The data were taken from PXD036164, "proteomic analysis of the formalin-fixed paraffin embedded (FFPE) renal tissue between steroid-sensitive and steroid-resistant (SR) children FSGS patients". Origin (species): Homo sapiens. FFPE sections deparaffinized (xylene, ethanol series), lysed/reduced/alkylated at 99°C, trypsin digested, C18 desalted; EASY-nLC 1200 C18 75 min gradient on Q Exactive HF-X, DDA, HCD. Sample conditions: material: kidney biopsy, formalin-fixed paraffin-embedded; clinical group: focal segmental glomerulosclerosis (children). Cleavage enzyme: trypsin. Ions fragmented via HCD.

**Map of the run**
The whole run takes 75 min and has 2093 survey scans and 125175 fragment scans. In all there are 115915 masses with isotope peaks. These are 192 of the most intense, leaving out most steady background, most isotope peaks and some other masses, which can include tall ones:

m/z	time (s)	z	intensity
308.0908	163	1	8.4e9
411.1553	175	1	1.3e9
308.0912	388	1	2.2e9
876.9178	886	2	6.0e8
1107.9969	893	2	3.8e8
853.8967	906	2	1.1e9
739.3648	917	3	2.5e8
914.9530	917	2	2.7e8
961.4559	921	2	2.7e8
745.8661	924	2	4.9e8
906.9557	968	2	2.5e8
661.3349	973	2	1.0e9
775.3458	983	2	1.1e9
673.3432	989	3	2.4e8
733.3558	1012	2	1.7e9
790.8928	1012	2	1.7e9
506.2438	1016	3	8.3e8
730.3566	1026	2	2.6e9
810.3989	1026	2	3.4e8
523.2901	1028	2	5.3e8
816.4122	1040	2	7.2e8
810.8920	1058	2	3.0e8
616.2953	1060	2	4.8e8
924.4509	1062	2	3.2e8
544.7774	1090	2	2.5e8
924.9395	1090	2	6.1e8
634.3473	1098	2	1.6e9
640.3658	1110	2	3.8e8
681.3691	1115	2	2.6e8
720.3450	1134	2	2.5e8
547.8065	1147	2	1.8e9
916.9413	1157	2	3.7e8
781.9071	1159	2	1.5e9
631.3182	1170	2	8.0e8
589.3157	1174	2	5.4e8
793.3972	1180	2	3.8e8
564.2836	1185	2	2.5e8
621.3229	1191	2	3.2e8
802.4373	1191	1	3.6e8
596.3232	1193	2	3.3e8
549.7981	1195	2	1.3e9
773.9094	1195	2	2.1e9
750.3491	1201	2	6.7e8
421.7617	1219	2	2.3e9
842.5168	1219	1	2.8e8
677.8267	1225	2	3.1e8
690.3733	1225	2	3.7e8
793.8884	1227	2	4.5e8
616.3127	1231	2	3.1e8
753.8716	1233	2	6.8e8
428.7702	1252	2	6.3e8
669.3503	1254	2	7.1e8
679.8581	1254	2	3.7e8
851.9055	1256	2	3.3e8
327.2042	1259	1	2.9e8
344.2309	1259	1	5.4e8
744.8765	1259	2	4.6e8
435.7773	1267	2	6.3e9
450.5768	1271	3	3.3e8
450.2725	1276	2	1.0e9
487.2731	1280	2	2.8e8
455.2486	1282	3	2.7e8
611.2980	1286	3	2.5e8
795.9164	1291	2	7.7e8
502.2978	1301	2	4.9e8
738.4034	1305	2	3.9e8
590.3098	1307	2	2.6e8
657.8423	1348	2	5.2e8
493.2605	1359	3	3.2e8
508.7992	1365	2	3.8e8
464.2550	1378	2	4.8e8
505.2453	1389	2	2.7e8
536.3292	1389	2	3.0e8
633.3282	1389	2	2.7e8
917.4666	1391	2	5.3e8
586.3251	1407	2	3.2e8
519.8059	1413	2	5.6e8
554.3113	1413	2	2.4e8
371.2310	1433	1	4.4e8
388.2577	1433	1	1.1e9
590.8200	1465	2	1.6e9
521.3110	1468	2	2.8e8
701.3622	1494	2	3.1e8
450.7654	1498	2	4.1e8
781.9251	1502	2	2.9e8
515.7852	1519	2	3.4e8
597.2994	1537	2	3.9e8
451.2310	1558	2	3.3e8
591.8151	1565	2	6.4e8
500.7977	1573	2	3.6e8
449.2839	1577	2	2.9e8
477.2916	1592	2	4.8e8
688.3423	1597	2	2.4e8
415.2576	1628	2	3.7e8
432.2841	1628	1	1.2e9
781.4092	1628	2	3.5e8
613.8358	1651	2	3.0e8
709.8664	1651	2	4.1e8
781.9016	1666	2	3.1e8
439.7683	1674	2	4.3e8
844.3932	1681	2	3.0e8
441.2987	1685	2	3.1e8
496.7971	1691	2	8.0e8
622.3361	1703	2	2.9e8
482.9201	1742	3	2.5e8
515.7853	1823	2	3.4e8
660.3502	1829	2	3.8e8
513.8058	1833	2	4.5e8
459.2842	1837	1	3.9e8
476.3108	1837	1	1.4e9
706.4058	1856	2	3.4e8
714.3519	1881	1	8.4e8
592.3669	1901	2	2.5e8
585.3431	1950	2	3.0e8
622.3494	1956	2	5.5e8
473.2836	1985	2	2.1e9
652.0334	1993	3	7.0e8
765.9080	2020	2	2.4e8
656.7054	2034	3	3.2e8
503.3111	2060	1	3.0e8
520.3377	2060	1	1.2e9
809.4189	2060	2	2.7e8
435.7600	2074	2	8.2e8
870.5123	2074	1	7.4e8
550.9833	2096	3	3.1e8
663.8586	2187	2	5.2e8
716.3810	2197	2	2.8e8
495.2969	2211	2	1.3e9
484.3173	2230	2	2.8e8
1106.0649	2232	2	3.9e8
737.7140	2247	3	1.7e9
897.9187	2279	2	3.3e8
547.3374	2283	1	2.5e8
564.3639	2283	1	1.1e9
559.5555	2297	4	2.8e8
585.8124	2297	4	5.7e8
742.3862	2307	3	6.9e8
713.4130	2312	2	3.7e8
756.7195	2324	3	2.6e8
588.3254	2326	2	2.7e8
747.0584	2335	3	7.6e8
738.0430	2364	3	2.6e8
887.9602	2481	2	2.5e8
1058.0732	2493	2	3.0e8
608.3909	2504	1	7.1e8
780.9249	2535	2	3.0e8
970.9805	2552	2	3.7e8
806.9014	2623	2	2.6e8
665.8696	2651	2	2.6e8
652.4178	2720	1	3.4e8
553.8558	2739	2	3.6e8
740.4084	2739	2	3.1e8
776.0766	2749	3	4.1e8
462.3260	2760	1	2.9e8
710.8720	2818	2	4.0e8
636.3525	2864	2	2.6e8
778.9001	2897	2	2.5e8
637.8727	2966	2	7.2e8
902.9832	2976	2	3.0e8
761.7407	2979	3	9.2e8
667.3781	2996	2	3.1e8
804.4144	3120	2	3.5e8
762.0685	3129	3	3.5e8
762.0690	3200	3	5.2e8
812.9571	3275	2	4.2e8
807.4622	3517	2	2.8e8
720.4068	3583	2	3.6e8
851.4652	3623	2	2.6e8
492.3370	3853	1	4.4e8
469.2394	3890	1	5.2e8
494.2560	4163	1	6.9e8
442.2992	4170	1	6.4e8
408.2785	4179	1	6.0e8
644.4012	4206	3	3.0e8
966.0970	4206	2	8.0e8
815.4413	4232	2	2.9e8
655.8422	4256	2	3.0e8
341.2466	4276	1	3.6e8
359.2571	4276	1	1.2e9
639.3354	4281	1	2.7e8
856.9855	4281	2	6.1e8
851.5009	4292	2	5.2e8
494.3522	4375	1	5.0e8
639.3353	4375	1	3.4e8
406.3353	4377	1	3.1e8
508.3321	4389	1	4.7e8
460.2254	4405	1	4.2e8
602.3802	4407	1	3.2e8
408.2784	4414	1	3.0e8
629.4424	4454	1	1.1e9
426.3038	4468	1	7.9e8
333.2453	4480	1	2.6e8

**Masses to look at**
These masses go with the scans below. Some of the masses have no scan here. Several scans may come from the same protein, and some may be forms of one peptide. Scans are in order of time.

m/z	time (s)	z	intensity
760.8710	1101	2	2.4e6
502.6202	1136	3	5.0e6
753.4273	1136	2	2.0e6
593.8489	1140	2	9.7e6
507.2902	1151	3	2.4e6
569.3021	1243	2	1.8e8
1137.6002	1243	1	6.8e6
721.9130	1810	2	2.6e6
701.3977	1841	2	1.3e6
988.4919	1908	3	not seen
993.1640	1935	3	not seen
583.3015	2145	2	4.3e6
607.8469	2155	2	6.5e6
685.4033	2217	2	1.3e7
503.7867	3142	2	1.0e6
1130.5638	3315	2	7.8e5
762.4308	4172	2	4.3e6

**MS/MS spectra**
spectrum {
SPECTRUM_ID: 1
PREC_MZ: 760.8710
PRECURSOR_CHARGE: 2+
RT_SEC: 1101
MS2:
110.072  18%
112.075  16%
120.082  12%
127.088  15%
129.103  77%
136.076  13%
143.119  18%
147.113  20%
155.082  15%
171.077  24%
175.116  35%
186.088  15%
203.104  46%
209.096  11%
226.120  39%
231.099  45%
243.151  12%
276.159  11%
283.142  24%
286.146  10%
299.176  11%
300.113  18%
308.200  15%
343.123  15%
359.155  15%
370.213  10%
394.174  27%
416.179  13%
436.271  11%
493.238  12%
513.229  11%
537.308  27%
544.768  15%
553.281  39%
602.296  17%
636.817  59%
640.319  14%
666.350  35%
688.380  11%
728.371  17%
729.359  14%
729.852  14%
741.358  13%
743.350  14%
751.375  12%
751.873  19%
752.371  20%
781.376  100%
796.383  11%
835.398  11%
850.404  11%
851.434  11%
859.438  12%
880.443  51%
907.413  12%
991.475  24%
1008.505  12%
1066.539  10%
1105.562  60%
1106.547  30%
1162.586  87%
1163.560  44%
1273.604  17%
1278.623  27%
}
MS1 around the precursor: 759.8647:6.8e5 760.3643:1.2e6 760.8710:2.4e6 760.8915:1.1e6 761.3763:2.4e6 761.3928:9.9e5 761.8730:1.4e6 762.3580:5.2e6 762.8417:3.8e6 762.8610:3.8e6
Peaks accounted for: no ion series assigned
Rank 1: no reliable match

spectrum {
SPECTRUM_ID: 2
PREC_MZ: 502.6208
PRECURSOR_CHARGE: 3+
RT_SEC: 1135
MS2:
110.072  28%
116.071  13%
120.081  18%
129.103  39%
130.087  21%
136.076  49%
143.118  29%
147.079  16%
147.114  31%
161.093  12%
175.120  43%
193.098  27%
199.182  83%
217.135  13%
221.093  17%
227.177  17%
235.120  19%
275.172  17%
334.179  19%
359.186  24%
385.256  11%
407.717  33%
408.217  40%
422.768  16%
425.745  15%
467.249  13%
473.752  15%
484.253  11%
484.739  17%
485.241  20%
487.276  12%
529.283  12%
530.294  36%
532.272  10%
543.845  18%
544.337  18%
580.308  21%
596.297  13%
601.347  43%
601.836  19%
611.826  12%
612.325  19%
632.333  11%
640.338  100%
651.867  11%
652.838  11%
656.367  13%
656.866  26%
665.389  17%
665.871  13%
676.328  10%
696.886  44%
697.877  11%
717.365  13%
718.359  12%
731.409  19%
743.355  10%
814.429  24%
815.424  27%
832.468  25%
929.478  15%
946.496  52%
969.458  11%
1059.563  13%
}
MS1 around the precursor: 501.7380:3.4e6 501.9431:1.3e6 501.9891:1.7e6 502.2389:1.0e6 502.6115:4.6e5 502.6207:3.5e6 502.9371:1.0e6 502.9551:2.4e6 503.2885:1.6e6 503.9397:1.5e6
Peaks accounted for: 147.114 is y1 +K, 275.172 is y3 +GA, 532.272 is y5 +QE, 731.409 is y7 +GK(me), 946.496 is y9 +NT, 473.752 is y9²⁺, 530.294 is y10²⁺ +I, 611.826 is y11²⁺ +Y, 640.338 is y12²⁺ +G, 696.886 is y13²⁺ +L, 227.177 is b2 +IL, 832.468 is b8, 129.103 is y1-H2O, 130.087 is y1-NH3, 408.217 is y8-NH3²⁺, 929.478 is y9-NH3, 815.424 is b8-NH3, 199.182 is a2, 193.098 is internal-GY-CO, 221.093 is internal-GY, 334.179 is internal-LGY, 136.076 is imm(Y)
Rank 1: ILGYINTGK(me)QEGAK
Reliability: 0.85
Protein: Aldehyde dehydrogenase, mitochondrial (ALDH2, P05091)

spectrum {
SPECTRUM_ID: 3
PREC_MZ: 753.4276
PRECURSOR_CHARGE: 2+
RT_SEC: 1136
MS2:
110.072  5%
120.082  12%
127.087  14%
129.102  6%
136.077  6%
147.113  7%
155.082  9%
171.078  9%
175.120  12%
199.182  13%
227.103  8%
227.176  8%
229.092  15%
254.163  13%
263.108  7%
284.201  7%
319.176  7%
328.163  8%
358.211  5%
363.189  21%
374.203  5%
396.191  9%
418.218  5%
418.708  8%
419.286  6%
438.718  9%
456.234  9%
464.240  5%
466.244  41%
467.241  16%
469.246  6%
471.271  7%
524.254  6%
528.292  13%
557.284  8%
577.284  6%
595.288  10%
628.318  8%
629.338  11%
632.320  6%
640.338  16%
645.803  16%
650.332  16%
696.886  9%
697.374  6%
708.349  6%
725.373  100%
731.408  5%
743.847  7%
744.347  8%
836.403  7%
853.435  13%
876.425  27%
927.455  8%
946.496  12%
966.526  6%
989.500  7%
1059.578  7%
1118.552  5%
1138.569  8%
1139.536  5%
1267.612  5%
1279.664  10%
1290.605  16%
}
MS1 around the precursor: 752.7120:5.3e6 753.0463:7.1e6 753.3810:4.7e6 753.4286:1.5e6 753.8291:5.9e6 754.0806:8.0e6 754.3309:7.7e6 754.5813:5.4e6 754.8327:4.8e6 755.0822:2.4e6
Peaks accounted for: 147.113 is y1 +K, 731.408 is y7, 946.496 is y9 +NT, 1059.578 is y10 +I, 1279.664 is y12 +GY, 640.338 is y12²⁺, 696.886 is y13²⁺ +L, 227.176 is b2 +IL, 284.201 is b3 +G, 129.102 is y1-H2O, 199.182 is a2, 136.077 is imm(Y)
Rank 1: ILGYINTGK(me)QEGAK
Reliability: 0.25
Alternatives: ILGYINTGKQE(me)GAK (confidence 0.10)
The site of the modification is ambiguous.
Protein: Aldehyde dehydrogenase, mitochondrial (ALDH2, P05091), if the peptide is right

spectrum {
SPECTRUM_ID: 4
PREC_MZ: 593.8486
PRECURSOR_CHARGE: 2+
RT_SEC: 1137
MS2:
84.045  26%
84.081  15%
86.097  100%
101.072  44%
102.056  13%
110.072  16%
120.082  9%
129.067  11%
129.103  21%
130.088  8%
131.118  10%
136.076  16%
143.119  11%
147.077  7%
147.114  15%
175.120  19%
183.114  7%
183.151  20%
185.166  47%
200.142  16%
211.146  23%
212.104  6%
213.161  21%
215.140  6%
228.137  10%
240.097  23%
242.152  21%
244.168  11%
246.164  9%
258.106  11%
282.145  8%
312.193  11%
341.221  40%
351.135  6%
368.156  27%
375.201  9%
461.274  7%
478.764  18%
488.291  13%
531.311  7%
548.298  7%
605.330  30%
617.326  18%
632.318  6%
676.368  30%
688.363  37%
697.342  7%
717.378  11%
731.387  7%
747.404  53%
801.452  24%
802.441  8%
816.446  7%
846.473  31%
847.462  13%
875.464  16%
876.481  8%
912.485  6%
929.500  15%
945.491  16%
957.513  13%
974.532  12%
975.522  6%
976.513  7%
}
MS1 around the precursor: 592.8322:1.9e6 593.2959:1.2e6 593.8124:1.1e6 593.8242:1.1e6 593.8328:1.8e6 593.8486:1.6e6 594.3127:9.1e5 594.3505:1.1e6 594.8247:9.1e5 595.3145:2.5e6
Peaks accounted for: 147.114 is y1 +K, 461.274 is y4 +SNL, 605.330 is y6 +GS, 676.368 is y7 +A, 747.404 is y8 +A, 846.473 is y9 +V, 974.532 is y10 +Q, 213.161 is b2 +VI, 341.221 is b3 +Q, 129.103 is y1-H2O, 130.088 is y1-NH3, 957.513 is y10-NH3, 478.764 is y10-H2O²⁺, 185.166 is a2, 242.152 is internal-VAA, 84.045 is imm(Q-NH3), 84.081 is imm(K-NH3), 86.097 is imm(L/I), 101.072 is imm(Q)
Rank 1: VIQVAAGSSNLK
Reliability: 0.99
Protein: Aldehyde dehydrogenase, mitochondrial (ALDH2, P05091)

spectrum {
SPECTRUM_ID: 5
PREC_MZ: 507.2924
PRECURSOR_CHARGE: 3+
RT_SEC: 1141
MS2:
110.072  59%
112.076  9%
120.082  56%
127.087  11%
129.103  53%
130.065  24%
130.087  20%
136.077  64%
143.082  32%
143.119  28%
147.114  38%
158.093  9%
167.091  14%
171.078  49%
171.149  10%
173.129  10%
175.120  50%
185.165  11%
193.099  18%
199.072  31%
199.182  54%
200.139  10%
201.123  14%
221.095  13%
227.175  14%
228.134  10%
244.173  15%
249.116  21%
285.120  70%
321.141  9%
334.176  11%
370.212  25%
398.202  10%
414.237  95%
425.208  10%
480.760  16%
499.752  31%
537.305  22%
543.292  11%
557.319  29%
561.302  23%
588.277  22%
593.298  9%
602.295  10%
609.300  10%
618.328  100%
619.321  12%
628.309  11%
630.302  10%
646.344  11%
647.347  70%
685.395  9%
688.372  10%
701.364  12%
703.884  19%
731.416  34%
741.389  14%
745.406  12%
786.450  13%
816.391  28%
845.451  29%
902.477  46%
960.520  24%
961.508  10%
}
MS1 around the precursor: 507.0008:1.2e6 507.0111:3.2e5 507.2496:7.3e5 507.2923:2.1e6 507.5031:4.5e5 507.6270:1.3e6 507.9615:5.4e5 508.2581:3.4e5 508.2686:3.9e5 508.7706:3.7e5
Peaks accounted for: 147.114 is y1 +K, 745.406 is y7, 960.520 is y9 +NT, 480.760 is y9²⁺, 537.305 is y10²⁺ +I, 647.347 is y12²⁺ +GY, 703.884 is y13²⁺ +L, 227.175 is b2 +IL, 129.103 is y1-H2O, 130.087 is y1-NH3, 200.139 is y2-H2O, 201.123 is y2-NH3, 199.182 is a2, 334.176 is internal-LGY, 414.237 is internal-K(me2)QE, 136.077 is imm(Y)
Rank 1: ILGYINTGK(me2)QEGAK
Reliability: 0.30
Protein: Aldehyde dehydrogenase, mitochondrial (ALDH2, P05091), if the peptide is right

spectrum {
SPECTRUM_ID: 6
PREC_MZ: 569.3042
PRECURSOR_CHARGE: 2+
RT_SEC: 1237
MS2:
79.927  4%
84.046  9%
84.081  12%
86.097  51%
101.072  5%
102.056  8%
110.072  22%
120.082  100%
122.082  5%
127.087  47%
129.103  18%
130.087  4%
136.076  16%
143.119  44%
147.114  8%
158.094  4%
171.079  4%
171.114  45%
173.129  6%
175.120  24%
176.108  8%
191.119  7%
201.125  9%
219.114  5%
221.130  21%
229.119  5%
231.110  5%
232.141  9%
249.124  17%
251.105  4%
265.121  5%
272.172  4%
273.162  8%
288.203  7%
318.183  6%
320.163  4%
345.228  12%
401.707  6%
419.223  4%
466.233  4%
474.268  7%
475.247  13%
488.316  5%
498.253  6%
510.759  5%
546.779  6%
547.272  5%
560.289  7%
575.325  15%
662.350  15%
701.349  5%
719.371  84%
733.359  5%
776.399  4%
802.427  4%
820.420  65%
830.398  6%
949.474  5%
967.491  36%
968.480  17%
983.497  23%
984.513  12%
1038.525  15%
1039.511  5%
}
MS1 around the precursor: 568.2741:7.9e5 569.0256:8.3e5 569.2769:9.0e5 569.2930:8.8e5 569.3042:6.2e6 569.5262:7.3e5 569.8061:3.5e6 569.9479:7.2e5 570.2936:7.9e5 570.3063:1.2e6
Peaks accounted for: 175.120 is y1 +R, 232.141 is y2 +G, 345.228 is y3 +I, 474.268 is y4 +E, 662.350 is y6 +ST, 719.371 is y7 +G, 820.420 is y8 +T, 967.491 is y9 +F, 1038.525 is y10 +A, 171.114 is b2 +VA, 318.183 is b3 +F, 158.094 is y1-NH3, 401.707 is y8-H2O²⁺, 949.474 is y9-H2O, 475.247 is y9-H2O²⁺, 510.759 is y10-H2O²⁺, 143.119 is a2, 560.289 is precursor-H2O²⁺, 191.119 is internal-AF-CO, 219.114 is internal-AF, 221.130 is internal-FT-CO, 249.124 is internal-FT, 320.163 is internal-AFT, 84.046 is imm(E-H2O), 86.097 is imm(L/I), 102.056 is imm(E), 120.082 is imm(F)
Rank 1: VAFTGSTEIGR
Reliability: 0.99
Protein: Aldehyde dehydrogenase, mitochondrial (ALDH2, P05091)

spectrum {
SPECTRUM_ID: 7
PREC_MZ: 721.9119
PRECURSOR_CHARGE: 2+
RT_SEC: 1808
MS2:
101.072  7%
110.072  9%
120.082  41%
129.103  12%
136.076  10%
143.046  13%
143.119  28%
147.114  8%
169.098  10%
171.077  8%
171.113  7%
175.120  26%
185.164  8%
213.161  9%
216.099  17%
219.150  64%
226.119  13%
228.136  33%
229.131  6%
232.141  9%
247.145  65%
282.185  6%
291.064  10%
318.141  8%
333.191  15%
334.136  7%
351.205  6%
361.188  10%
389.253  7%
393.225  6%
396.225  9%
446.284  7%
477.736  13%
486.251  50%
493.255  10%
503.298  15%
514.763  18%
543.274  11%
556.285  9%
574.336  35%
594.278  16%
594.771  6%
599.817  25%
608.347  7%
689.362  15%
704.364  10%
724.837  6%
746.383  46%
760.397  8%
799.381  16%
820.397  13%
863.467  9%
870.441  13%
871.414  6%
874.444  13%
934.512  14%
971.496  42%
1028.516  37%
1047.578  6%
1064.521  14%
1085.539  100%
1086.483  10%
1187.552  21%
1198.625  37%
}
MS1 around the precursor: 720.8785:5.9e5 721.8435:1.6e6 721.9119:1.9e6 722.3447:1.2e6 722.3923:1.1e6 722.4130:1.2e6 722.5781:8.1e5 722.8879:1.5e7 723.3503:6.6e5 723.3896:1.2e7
Peaks accounted for: 147.114 is y1 +K, 393.225 is y3 +VM(ox), 863.467 is y8, 934.512 is y9 +A, 1047.578 is y10 +L, 608.347 is y12²⁺ +PA, 171.113 is b1 +(cam)-L, 228.136 is b2 +G, 396.225 is b4 +PA, 129.103 is y1-H2O, 574.336 is y5-NH3, 143.119 is a1
Rank 1: (cam)-LGPALATGNVVVM(ox)K
Reliability: 0.40
Protein: Aldehyde dehydrogenase, mitochondrial (ALDH2, P05091), if the peptide is right

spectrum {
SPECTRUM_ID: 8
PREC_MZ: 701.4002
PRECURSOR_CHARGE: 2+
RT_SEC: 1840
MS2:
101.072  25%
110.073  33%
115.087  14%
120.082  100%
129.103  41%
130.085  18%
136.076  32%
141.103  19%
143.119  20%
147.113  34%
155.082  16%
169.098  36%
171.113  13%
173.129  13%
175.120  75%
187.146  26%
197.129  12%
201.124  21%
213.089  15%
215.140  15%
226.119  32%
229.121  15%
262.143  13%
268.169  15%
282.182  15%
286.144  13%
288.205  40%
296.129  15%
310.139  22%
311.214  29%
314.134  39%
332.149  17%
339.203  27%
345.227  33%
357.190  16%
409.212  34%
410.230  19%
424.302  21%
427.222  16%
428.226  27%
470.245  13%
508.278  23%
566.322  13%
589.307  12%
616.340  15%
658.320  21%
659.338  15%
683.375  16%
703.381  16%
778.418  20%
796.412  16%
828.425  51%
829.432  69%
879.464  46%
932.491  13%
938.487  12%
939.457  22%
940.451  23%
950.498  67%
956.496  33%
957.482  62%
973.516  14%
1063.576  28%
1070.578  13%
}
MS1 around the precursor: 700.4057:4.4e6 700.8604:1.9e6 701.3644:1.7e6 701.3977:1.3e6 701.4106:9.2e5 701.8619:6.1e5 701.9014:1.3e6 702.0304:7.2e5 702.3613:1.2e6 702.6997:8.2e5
Peaks accounted for: 147.113 is y1 +K, 310.139 is y2 +M(diox), 409.212 is y3 +V, 508.278 is y4 +V, 778.418 is y7 +GNV, 879.464 is y8 +T, 950.498 is y9 +A, 1063.576 is y10 +L, 616.340 is y12²⁺ +PA, 171.113 is b2 +LG, 268.169 is b3 +P, 339.203 is b4 +A, 129.103 is y1-H2O, 130.085 is y1-NH3, 932.491 is y9-H2O, 143.119 is a2, 226.119 is internal-GPA, 282.182 is internal-PAL
Rank 1: LGPALATGNVVVM(diox)K
Reliability: 0.90
Protein: Aldehyde dehydrogenase, mitochondrial (ALDH2, P05091)

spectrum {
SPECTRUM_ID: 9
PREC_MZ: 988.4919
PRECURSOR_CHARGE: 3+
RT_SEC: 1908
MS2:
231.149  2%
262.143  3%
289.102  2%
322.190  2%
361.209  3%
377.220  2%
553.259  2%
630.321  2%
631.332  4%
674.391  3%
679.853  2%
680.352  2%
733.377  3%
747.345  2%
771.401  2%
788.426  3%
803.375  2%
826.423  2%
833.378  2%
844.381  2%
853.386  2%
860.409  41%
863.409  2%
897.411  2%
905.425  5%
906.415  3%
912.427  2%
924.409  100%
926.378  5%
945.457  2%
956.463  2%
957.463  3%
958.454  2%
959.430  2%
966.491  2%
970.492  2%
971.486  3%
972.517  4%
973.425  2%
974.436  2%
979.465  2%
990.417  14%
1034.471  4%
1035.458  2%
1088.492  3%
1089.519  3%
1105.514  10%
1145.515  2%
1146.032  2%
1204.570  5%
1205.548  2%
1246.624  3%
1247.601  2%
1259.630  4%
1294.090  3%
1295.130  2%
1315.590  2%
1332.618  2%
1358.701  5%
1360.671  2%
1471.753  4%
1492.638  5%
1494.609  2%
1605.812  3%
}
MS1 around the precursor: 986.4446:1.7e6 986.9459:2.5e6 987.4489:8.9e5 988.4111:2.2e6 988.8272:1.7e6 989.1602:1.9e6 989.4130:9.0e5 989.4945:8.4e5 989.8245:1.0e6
Peaks accounted for: 262.143 is y2 +DK, 361.209 is y3 +V, 733.377 is y6 +KED, 905.425 is y8 +GD, 1034.471 is y9 +E, 1105.514 is y10 +A, 553.259 is y10²⁺, 1204.570 is y11 +V, 1332.618 is y12 +Q, 1492.638 is y13 +C(cam), 803.375 is y14²⁺ +I, 1088.492 is y20²⁺, 1145.515 is y21²⁺ +N, 377.220 is b3 +KTF, 674.391 is b6 +PTV, 788.426 is b7 +N, 972.517 is b9 +PS, 1259.630 is b12 +TGE, 630.321 is b12²⁺, 1358.701 is b13 +V, 679.853 is b13²⁺, 1315.590 is y12-NH3, 844.381 is y15-NH3²⁺, 771.401 is b7-NH3, 680.352 is b13²⁺+i
Rank 1: KTFPTVNPSTGEVIC(cam)QVAEGDKEDVDK
Reliability: 0.99
Protein: Aldehyde dehydrogenase, mitochondrial (ALDH2, P05091)

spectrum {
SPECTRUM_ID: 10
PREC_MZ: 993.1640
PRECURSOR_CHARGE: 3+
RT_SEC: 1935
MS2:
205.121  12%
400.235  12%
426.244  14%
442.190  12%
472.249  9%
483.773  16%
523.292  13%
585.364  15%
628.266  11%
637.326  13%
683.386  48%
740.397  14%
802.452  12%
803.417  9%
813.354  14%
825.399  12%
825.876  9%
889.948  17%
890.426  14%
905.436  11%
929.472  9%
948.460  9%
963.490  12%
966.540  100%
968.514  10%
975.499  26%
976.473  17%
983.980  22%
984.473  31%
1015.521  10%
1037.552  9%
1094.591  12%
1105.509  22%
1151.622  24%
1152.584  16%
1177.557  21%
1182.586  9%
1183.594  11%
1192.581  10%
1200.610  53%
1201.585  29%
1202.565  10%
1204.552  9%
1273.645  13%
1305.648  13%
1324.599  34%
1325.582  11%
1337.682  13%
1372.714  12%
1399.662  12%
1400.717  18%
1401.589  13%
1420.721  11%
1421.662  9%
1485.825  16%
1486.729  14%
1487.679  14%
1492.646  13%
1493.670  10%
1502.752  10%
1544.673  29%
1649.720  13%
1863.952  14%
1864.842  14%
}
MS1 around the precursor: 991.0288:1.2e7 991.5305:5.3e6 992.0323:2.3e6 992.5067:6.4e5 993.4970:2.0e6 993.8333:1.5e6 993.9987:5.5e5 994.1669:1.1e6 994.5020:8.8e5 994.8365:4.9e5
Peaks accounted for: 905.436 is y8, 1105.509 is y10 +AE, 1204.552 is y11 +V, 1492.646 is y13 +C(cam)Q, 802.452 is b7, 1273.645 is b12, 637.326 is b12²⁺, 1372.714 is b13 +V, 968.514 is b9-H2O, 963.490 is b18-H2O²⁺
Rank 1: K(me)TFPTVNPSTGEVIC(cam)QVAEGDKEDVDK
Reliability: 0.35
Protein: Aldehyde dehydrogenase, mitochondrial (ALDH2, P05091), if the peptide is right

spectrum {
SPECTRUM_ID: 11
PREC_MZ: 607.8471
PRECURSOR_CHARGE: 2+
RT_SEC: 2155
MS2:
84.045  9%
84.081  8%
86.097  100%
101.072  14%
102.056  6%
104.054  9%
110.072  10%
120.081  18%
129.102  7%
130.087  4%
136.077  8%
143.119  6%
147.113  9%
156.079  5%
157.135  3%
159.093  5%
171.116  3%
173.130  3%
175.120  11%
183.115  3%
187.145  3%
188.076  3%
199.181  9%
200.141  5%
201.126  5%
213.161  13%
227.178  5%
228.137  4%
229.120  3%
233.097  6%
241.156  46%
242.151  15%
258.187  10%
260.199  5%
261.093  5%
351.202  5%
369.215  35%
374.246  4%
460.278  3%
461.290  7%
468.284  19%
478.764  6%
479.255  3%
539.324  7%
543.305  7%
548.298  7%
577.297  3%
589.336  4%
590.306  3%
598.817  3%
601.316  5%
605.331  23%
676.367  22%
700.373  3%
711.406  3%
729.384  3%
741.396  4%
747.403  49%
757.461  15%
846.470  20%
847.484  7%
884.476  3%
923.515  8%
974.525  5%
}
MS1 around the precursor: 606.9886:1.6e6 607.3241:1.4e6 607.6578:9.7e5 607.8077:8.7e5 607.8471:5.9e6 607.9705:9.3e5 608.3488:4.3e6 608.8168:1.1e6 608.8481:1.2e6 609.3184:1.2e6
Against scan 4, this peptide measures about 28.00 Da heavier. The peaks in common include scan 4's y1, y6, y7, y8, y9 and y10. Moved by the same mass: scan 4's b2 to 241.156, b3 to 369.215.
Peaks accounted for: 147.113 is y1 +K, 260.199 is y2 +L, 374.246 is y3 +N, 605.331 is y6 +GSS, 676.367 is y7 +A, 747.403 is y8 +A, 846.470 is y9 +V, 974.525 is y10 +Q, 241.156 is b2 +(fo)-VI, 369.215 is b3 +Q, 468.284 is b4 +V, 539.324 is b5 +A, 129.102 is y1-H2O, 130.087 is y1-NH3, 729.384 is y8-H2O, 478.764 is y10-H2O²⁺, 479.255 is y10-NH3²⁺, 351.202 is b3-H2O, 213.161 is a2, 200.141 is internal-QV-CO, 228.137 is internal-QV, 242.151 is internal-IQ, 84.045 is imm(Q-NH3), 84.081 is imm(K-NH3), 86.097 is imm(L/I), 101.072 is imm(Q)
Rank 1: (fo)-VIQVAAGSSNLK
Reliability: 0.90
Protein: Aldehyde dehydrogenase, mitochondrial (ALDH2, P05091)

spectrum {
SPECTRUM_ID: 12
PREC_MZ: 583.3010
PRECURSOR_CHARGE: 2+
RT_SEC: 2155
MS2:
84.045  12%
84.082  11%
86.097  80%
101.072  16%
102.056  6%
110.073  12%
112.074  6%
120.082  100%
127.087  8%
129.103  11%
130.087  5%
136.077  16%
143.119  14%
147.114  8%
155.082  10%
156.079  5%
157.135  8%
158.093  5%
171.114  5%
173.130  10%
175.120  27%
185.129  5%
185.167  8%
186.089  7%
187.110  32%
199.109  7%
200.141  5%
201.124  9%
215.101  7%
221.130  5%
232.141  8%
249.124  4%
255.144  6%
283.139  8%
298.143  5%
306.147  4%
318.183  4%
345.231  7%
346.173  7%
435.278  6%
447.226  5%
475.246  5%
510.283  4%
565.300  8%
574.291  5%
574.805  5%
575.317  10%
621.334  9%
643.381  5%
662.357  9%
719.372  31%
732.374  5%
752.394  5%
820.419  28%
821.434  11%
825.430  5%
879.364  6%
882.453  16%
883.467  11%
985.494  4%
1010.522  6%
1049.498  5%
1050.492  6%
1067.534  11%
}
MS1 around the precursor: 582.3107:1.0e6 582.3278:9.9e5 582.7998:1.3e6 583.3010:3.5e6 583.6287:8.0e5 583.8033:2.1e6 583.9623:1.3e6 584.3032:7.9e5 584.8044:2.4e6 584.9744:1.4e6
Relative to scan 6, this peptide measures about 27.99 Da heavier. Shared peaks include that scan's y1, y2, y6, y7 and y8. Shifted by that mass: that scan's b2 to 199.109, b3 to 346.173.
Peaks accounted for: 175.120 is y1 +R, 232.141 is y2 +G, 575.317 is y5 +TEI, 662.357 is y6 +S, 719.372 is y7 +G, 820.419 is y8 +T, 199.109 is b2 +(fo)-VA, 346.173 is b3 +F, 447.226 is b4 +T, 158.093 is y1-NH3, 475.246 is y9-H2O²⁺, 171.114 is a2, 318.183 is a3, 574.291 is precursor-H2O²⁺, 221.130 is internal-FT-CO, 249.124 is internal-FT, 306.147 is internal-FTG, 84.045 is imm(E-H2O), 86.097 is imm(L/I), 102.056 is imm(E), 120.082 is imm(F)
Rank 1: (fo)-VAFTGSTEIGR
Reliability: 0.85
Protein: Aldehyde dehydrogenase, mitochondrial (ALDH2, P05091)

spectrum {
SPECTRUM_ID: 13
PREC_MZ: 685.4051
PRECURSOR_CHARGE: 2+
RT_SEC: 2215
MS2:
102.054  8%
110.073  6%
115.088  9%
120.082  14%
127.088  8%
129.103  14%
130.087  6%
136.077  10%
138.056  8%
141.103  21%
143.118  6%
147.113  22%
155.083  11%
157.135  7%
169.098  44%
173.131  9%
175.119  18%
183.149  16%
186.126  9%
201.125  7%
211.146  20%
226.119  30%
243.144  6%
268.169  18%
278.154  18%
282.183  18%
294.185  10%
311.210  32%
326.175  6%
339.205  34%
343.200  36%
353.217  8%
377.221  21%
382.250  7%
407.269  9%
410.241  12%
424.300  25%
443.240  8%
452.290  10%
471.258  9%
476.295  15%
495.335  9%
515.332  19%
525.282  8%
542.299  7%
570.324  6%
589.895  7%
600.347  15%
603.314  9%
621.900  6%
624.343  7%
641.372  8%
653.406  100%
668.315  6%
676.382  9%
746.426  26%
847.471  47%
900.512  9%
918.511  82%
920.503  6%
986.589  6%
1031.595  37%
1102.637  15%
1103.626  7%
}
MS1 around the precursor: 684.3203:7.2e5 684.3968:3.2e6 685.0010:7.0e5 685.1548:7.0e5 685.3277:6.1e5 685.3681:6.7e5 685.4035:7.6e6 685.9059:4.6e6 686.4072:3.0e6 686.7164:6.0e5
Against scan 8, this peptide measures about 31.99 Da lighter. The peaks in common include that scan's b3, b4 and y1. Shifted by that mass: scan 8's y2 to 278.154, y3 to 377.221, y4 to 476.295, y7 to 746.426, y8 to 847.471.
Peaks accounted for: 147.113 is y1 +K, 278.154 is y2 +M, 377.221 is y3 +V, 476.295 is y4 +V, 746.426 is y7 +GNV, 847.471 is y8 +T, 918.511 is y9 +A, 1031.595 is y10 +L, 1102.637 is y11 +A, 600.347 is y12²⁺ +P, 268.169 is b3 +LGP, 339.205 is b4 +A, 452.290 is b5 +L, 129.103 is y1-H2O, 130.087 is y1-NH3, 900.512 is y9-H2O, 143.118 is a2, 311.210 is a4, 676.382 is precursor-H2O²⁺, 226.119 is internal-GPA, 282.183 is internal-PAL, 343.200 is internal-LATG, 353.217 is internal-PALA
Rank 1: LGPALATGNVVVMK
Reliability: 0.99
Protein: Aldehyde dehydrogenase, mitochondrial (ALDH2, P05091)

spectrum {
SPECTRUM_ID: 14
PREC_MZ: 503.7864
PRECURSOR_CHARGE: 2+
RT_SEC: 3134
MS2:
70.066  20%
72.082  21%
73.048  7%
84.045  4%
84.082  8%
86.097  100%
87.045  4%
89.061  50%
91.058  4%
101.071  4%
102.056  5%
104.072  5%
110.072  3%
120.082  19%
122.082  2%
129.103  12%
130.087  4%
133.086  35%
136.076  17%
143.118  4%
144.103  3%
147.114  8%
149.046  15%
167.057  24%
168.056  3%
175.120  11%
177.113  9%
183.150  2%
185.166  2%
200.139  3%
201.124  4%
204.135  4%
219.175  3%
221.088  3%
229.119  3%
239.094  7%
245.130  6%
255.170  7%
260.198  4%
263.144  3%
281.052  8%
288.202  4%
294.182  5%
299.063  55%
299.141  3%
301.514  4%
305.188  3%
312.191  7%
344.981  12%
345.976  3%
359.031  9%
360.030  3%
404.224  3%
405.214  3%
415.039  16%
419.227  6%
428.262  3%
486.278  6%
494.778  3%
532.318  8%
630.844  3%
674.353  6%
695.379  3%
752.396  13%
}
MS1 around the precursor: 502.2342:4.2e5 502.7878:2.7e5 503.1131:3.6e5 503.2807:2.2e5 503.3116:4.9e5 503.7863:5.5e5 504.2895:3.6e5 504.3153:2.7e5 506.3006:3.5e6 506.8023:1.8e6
Peaks accounted for: 147.114 is y1 +K, 204.135 is y2 +G, 419.227 is y4 +NT, 532.318 is y5 +I, 695.379 is y6 +Y, 752.396 is y7 +G, 255.170 is b2 +(fo)-IL, 312.191 is b3 +G, 129.103 is y1-H2O, 130.087 is y1-NH3, 294.182 is b3-H2O, 494.778 is precursor-H2O²⁺, 84.082 is imm(K-NH3), 86.097 is imm(L/I), 136.076 is imm(Y)
Rank 1: (fo)-ILGYINTGK
Reliability: 0.70
Protein: Aldehyde dehydrogenase, mitochondrial (ALDH2, P05091), if the peptide is right

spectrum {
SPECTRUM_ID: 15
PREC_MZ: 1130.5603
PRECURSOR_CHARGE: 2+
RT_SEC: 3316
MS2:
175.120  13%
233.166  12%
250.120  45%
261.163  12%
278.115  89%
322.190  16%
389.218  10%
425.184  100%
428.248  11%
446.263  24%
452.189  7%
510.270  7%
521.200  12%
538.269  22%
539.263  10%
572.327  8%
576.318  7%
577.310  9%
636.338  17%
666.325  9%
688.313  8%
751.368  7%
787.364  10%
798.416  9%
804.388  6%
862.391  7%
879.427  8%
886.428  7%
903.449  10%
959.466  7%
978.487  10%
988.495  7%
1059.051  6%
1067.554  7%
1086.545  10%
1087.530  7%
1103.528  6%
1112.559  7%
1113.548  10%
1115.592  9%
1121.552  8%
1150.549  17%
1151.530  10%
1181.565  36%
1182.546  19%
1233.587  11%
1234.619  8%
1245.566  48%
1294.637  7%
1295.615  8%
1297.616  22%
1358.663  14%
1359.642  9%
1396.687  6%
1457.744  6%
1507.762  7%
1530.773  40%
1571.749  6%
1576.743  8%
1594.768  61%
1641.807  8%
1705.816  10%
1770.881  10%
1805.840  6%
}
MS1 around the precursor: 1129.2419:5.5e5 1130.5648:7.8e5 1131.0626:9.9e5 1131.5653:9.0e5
Peaks accounted for: 636.338 is y6, 751.368 is y7 +D, 879.427 is y8 +Q, 978.487 is y9 +V, 1150.549 is y11 +GD, 1297.616 is y12 +F, 1396.687 is y13 +V, 1594.768 is y15 +PT, 278.115 is b2 +(cam)-GY, 425.184 is b3 +F, 538.269 is b4 +I, 666.325 is b5 +Q, 862.391 is y8-NH3, 1086.545 is y11-CH4SO, 1705.816 is y16-NH3, 250.120 is a2, 510.270 is a4, 1121.552 is precursor-H2O²⁺, 233.166 is internal-FI-CO, 261.163 is internal-FI, 389.218 is internal-FIQ
Rank 1: (cam)-GYFIQPTVFGDVQDGM(ox)TIAK
Reliability: 0.75
Protein: Aldehyde dehydrogenase, mitochondrial (ALDH2, P05091), if the peptide is right

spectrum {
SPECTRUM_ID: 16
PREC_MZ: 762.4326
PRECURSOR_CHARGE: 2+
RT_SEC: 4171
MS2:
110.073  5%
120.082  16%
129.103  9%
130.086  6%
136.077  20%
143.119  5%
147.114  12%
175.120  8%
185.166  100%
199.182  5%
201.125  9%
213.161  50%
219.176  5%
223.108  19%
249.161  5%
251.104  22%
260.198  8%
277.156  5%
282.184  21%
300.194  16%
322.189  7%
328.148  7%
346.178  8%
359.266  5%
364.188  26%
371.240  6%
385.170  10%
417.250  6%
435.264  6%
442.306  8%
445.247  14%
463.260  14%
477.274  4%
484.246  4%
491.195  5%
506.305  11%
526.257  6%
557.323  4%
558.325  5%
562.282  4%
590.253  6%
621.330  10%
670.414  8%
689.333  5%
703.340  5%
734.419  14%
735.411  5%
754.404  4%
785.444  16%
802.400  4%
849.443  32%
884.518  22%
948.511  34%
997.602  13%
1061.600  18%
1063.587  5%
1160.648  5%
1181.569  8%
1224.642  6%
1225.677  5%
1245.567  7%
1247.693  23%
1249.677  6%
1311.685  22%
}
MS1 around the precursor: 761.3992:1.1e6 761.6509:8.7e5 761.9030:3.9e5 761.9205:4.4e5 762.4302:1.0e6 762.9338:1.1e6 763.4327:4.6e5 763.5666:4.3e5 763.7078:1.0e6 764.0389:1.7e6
Peaks accounted for: 147.114 is y1 +K, 260.198 is y2 +L, 359.266 is y3 +V, 506.305 is y4 +M(ox), 621.330 is y5 +D, 734.419 is y6 +L, 849.443 is y7 +D, 948.511 is y8 +V, 1061.600 is y9 +L, 1224.642 is y10 +Y, 1311.685 is y11 +S, 213.161 is b2 +VI, 300.194 is b3 +S, 463.260 is b4 +Y, 129.103 is y1-H2O, 130.086 is y1-NH3, 442.306 is y4-CH4SO, 670.414 is y6-CH4SO, 785.444 is y7-CH4SO, 884.518 is y8-CH4SO, 997.602 is y9-CH4SO, 1247.693 is y11-CH4SO, 282.184 is b3-H2O, 445.247 is b4-H2O, 558.325 is b5-H2O, 185.166 is a2, 435.264 is a4, 201.125 is internal-IS, 223.108 is internal-SY-CO, 249.161 is internal-YL-CO, 251.104 is internal-SY, 277.156 is internal-YL, 346.178 is internal-ISY-H2O, 364.188 is internal-ISY, 477.274 is internal-ISYL, 136.077 is imm(Y)
Rank 1: VISYLVDLDM(ox)VLK
Reliability: 0.99
Protein: Aldehyde dehydrogenase, mitochondrial (ALDH2, P05091)

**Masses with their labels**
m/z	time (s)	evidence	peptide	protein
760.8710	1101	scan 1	not assigned	-
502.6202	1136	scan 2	ILGYINTGK(me)QEGAK	ALDH2
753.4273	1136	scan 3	ILGYINTGK(me)QEGAK (only a guess)	ALDH2, if the peptide is right
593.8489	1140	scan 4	VIQVAAGSSNLK	ALDH2
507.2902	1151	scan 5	ILGYINTGK(me2)QEGAK (only a guess)	ALDH2, if the peptide is right
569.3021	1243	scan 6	VAFTGSTEIGR	ALDH2
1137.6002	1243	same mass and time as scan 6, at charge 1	VAFTGSTEIGR	ALDH2
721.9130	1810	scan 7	(cam)-LGPALATGNVVVM(ox)K (only a guess)	ALDH2, if the peptide is right
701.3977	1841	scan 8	LGPALATGNVVVM(diox)K	ALDH2
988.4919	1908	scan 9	KTFPTVNPSTGEVIC(cam)QVAEGDKEDVDK	ALDH2
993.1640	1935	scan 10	K(me)TFPTVNPSTGEVIC(cam)QVAEGDKEDVDK (only a guess)	ALDH2, if the peptide is right
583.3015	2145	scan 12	(fo)-VAFTGSTEIGR	ALDH2
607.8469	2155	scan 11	(fo)-VIQVAAGSSNLK	ALDH2
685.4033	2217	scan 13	LGPALATGNVVVMK	ALDH2
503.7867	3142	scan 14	(fo)-ILGYINTGK (uncertain)	ALDH2, if the peptide is right
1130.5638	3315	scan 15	(cam)-GYFIQPTVFGDVQDGM(ox)TIAK (uncertain)	ALDH2, if the peptide is right
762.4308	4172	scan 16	VISYLVDLDM(ox)VLK	ALDH2

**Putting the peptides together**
- Scans 2, 4, 6, 8, 9, 11, 12, 13 and 16: 6 peptides of Aldehyde dehydrogenase, mitochondrial (ALDH2, P05091). These scans cover residues 52-78, 132-144, 196-209, 258-280 and 370-383 of its 517 residues. Scans 3, 5, 7, 10, 14 and 15 may belong here too.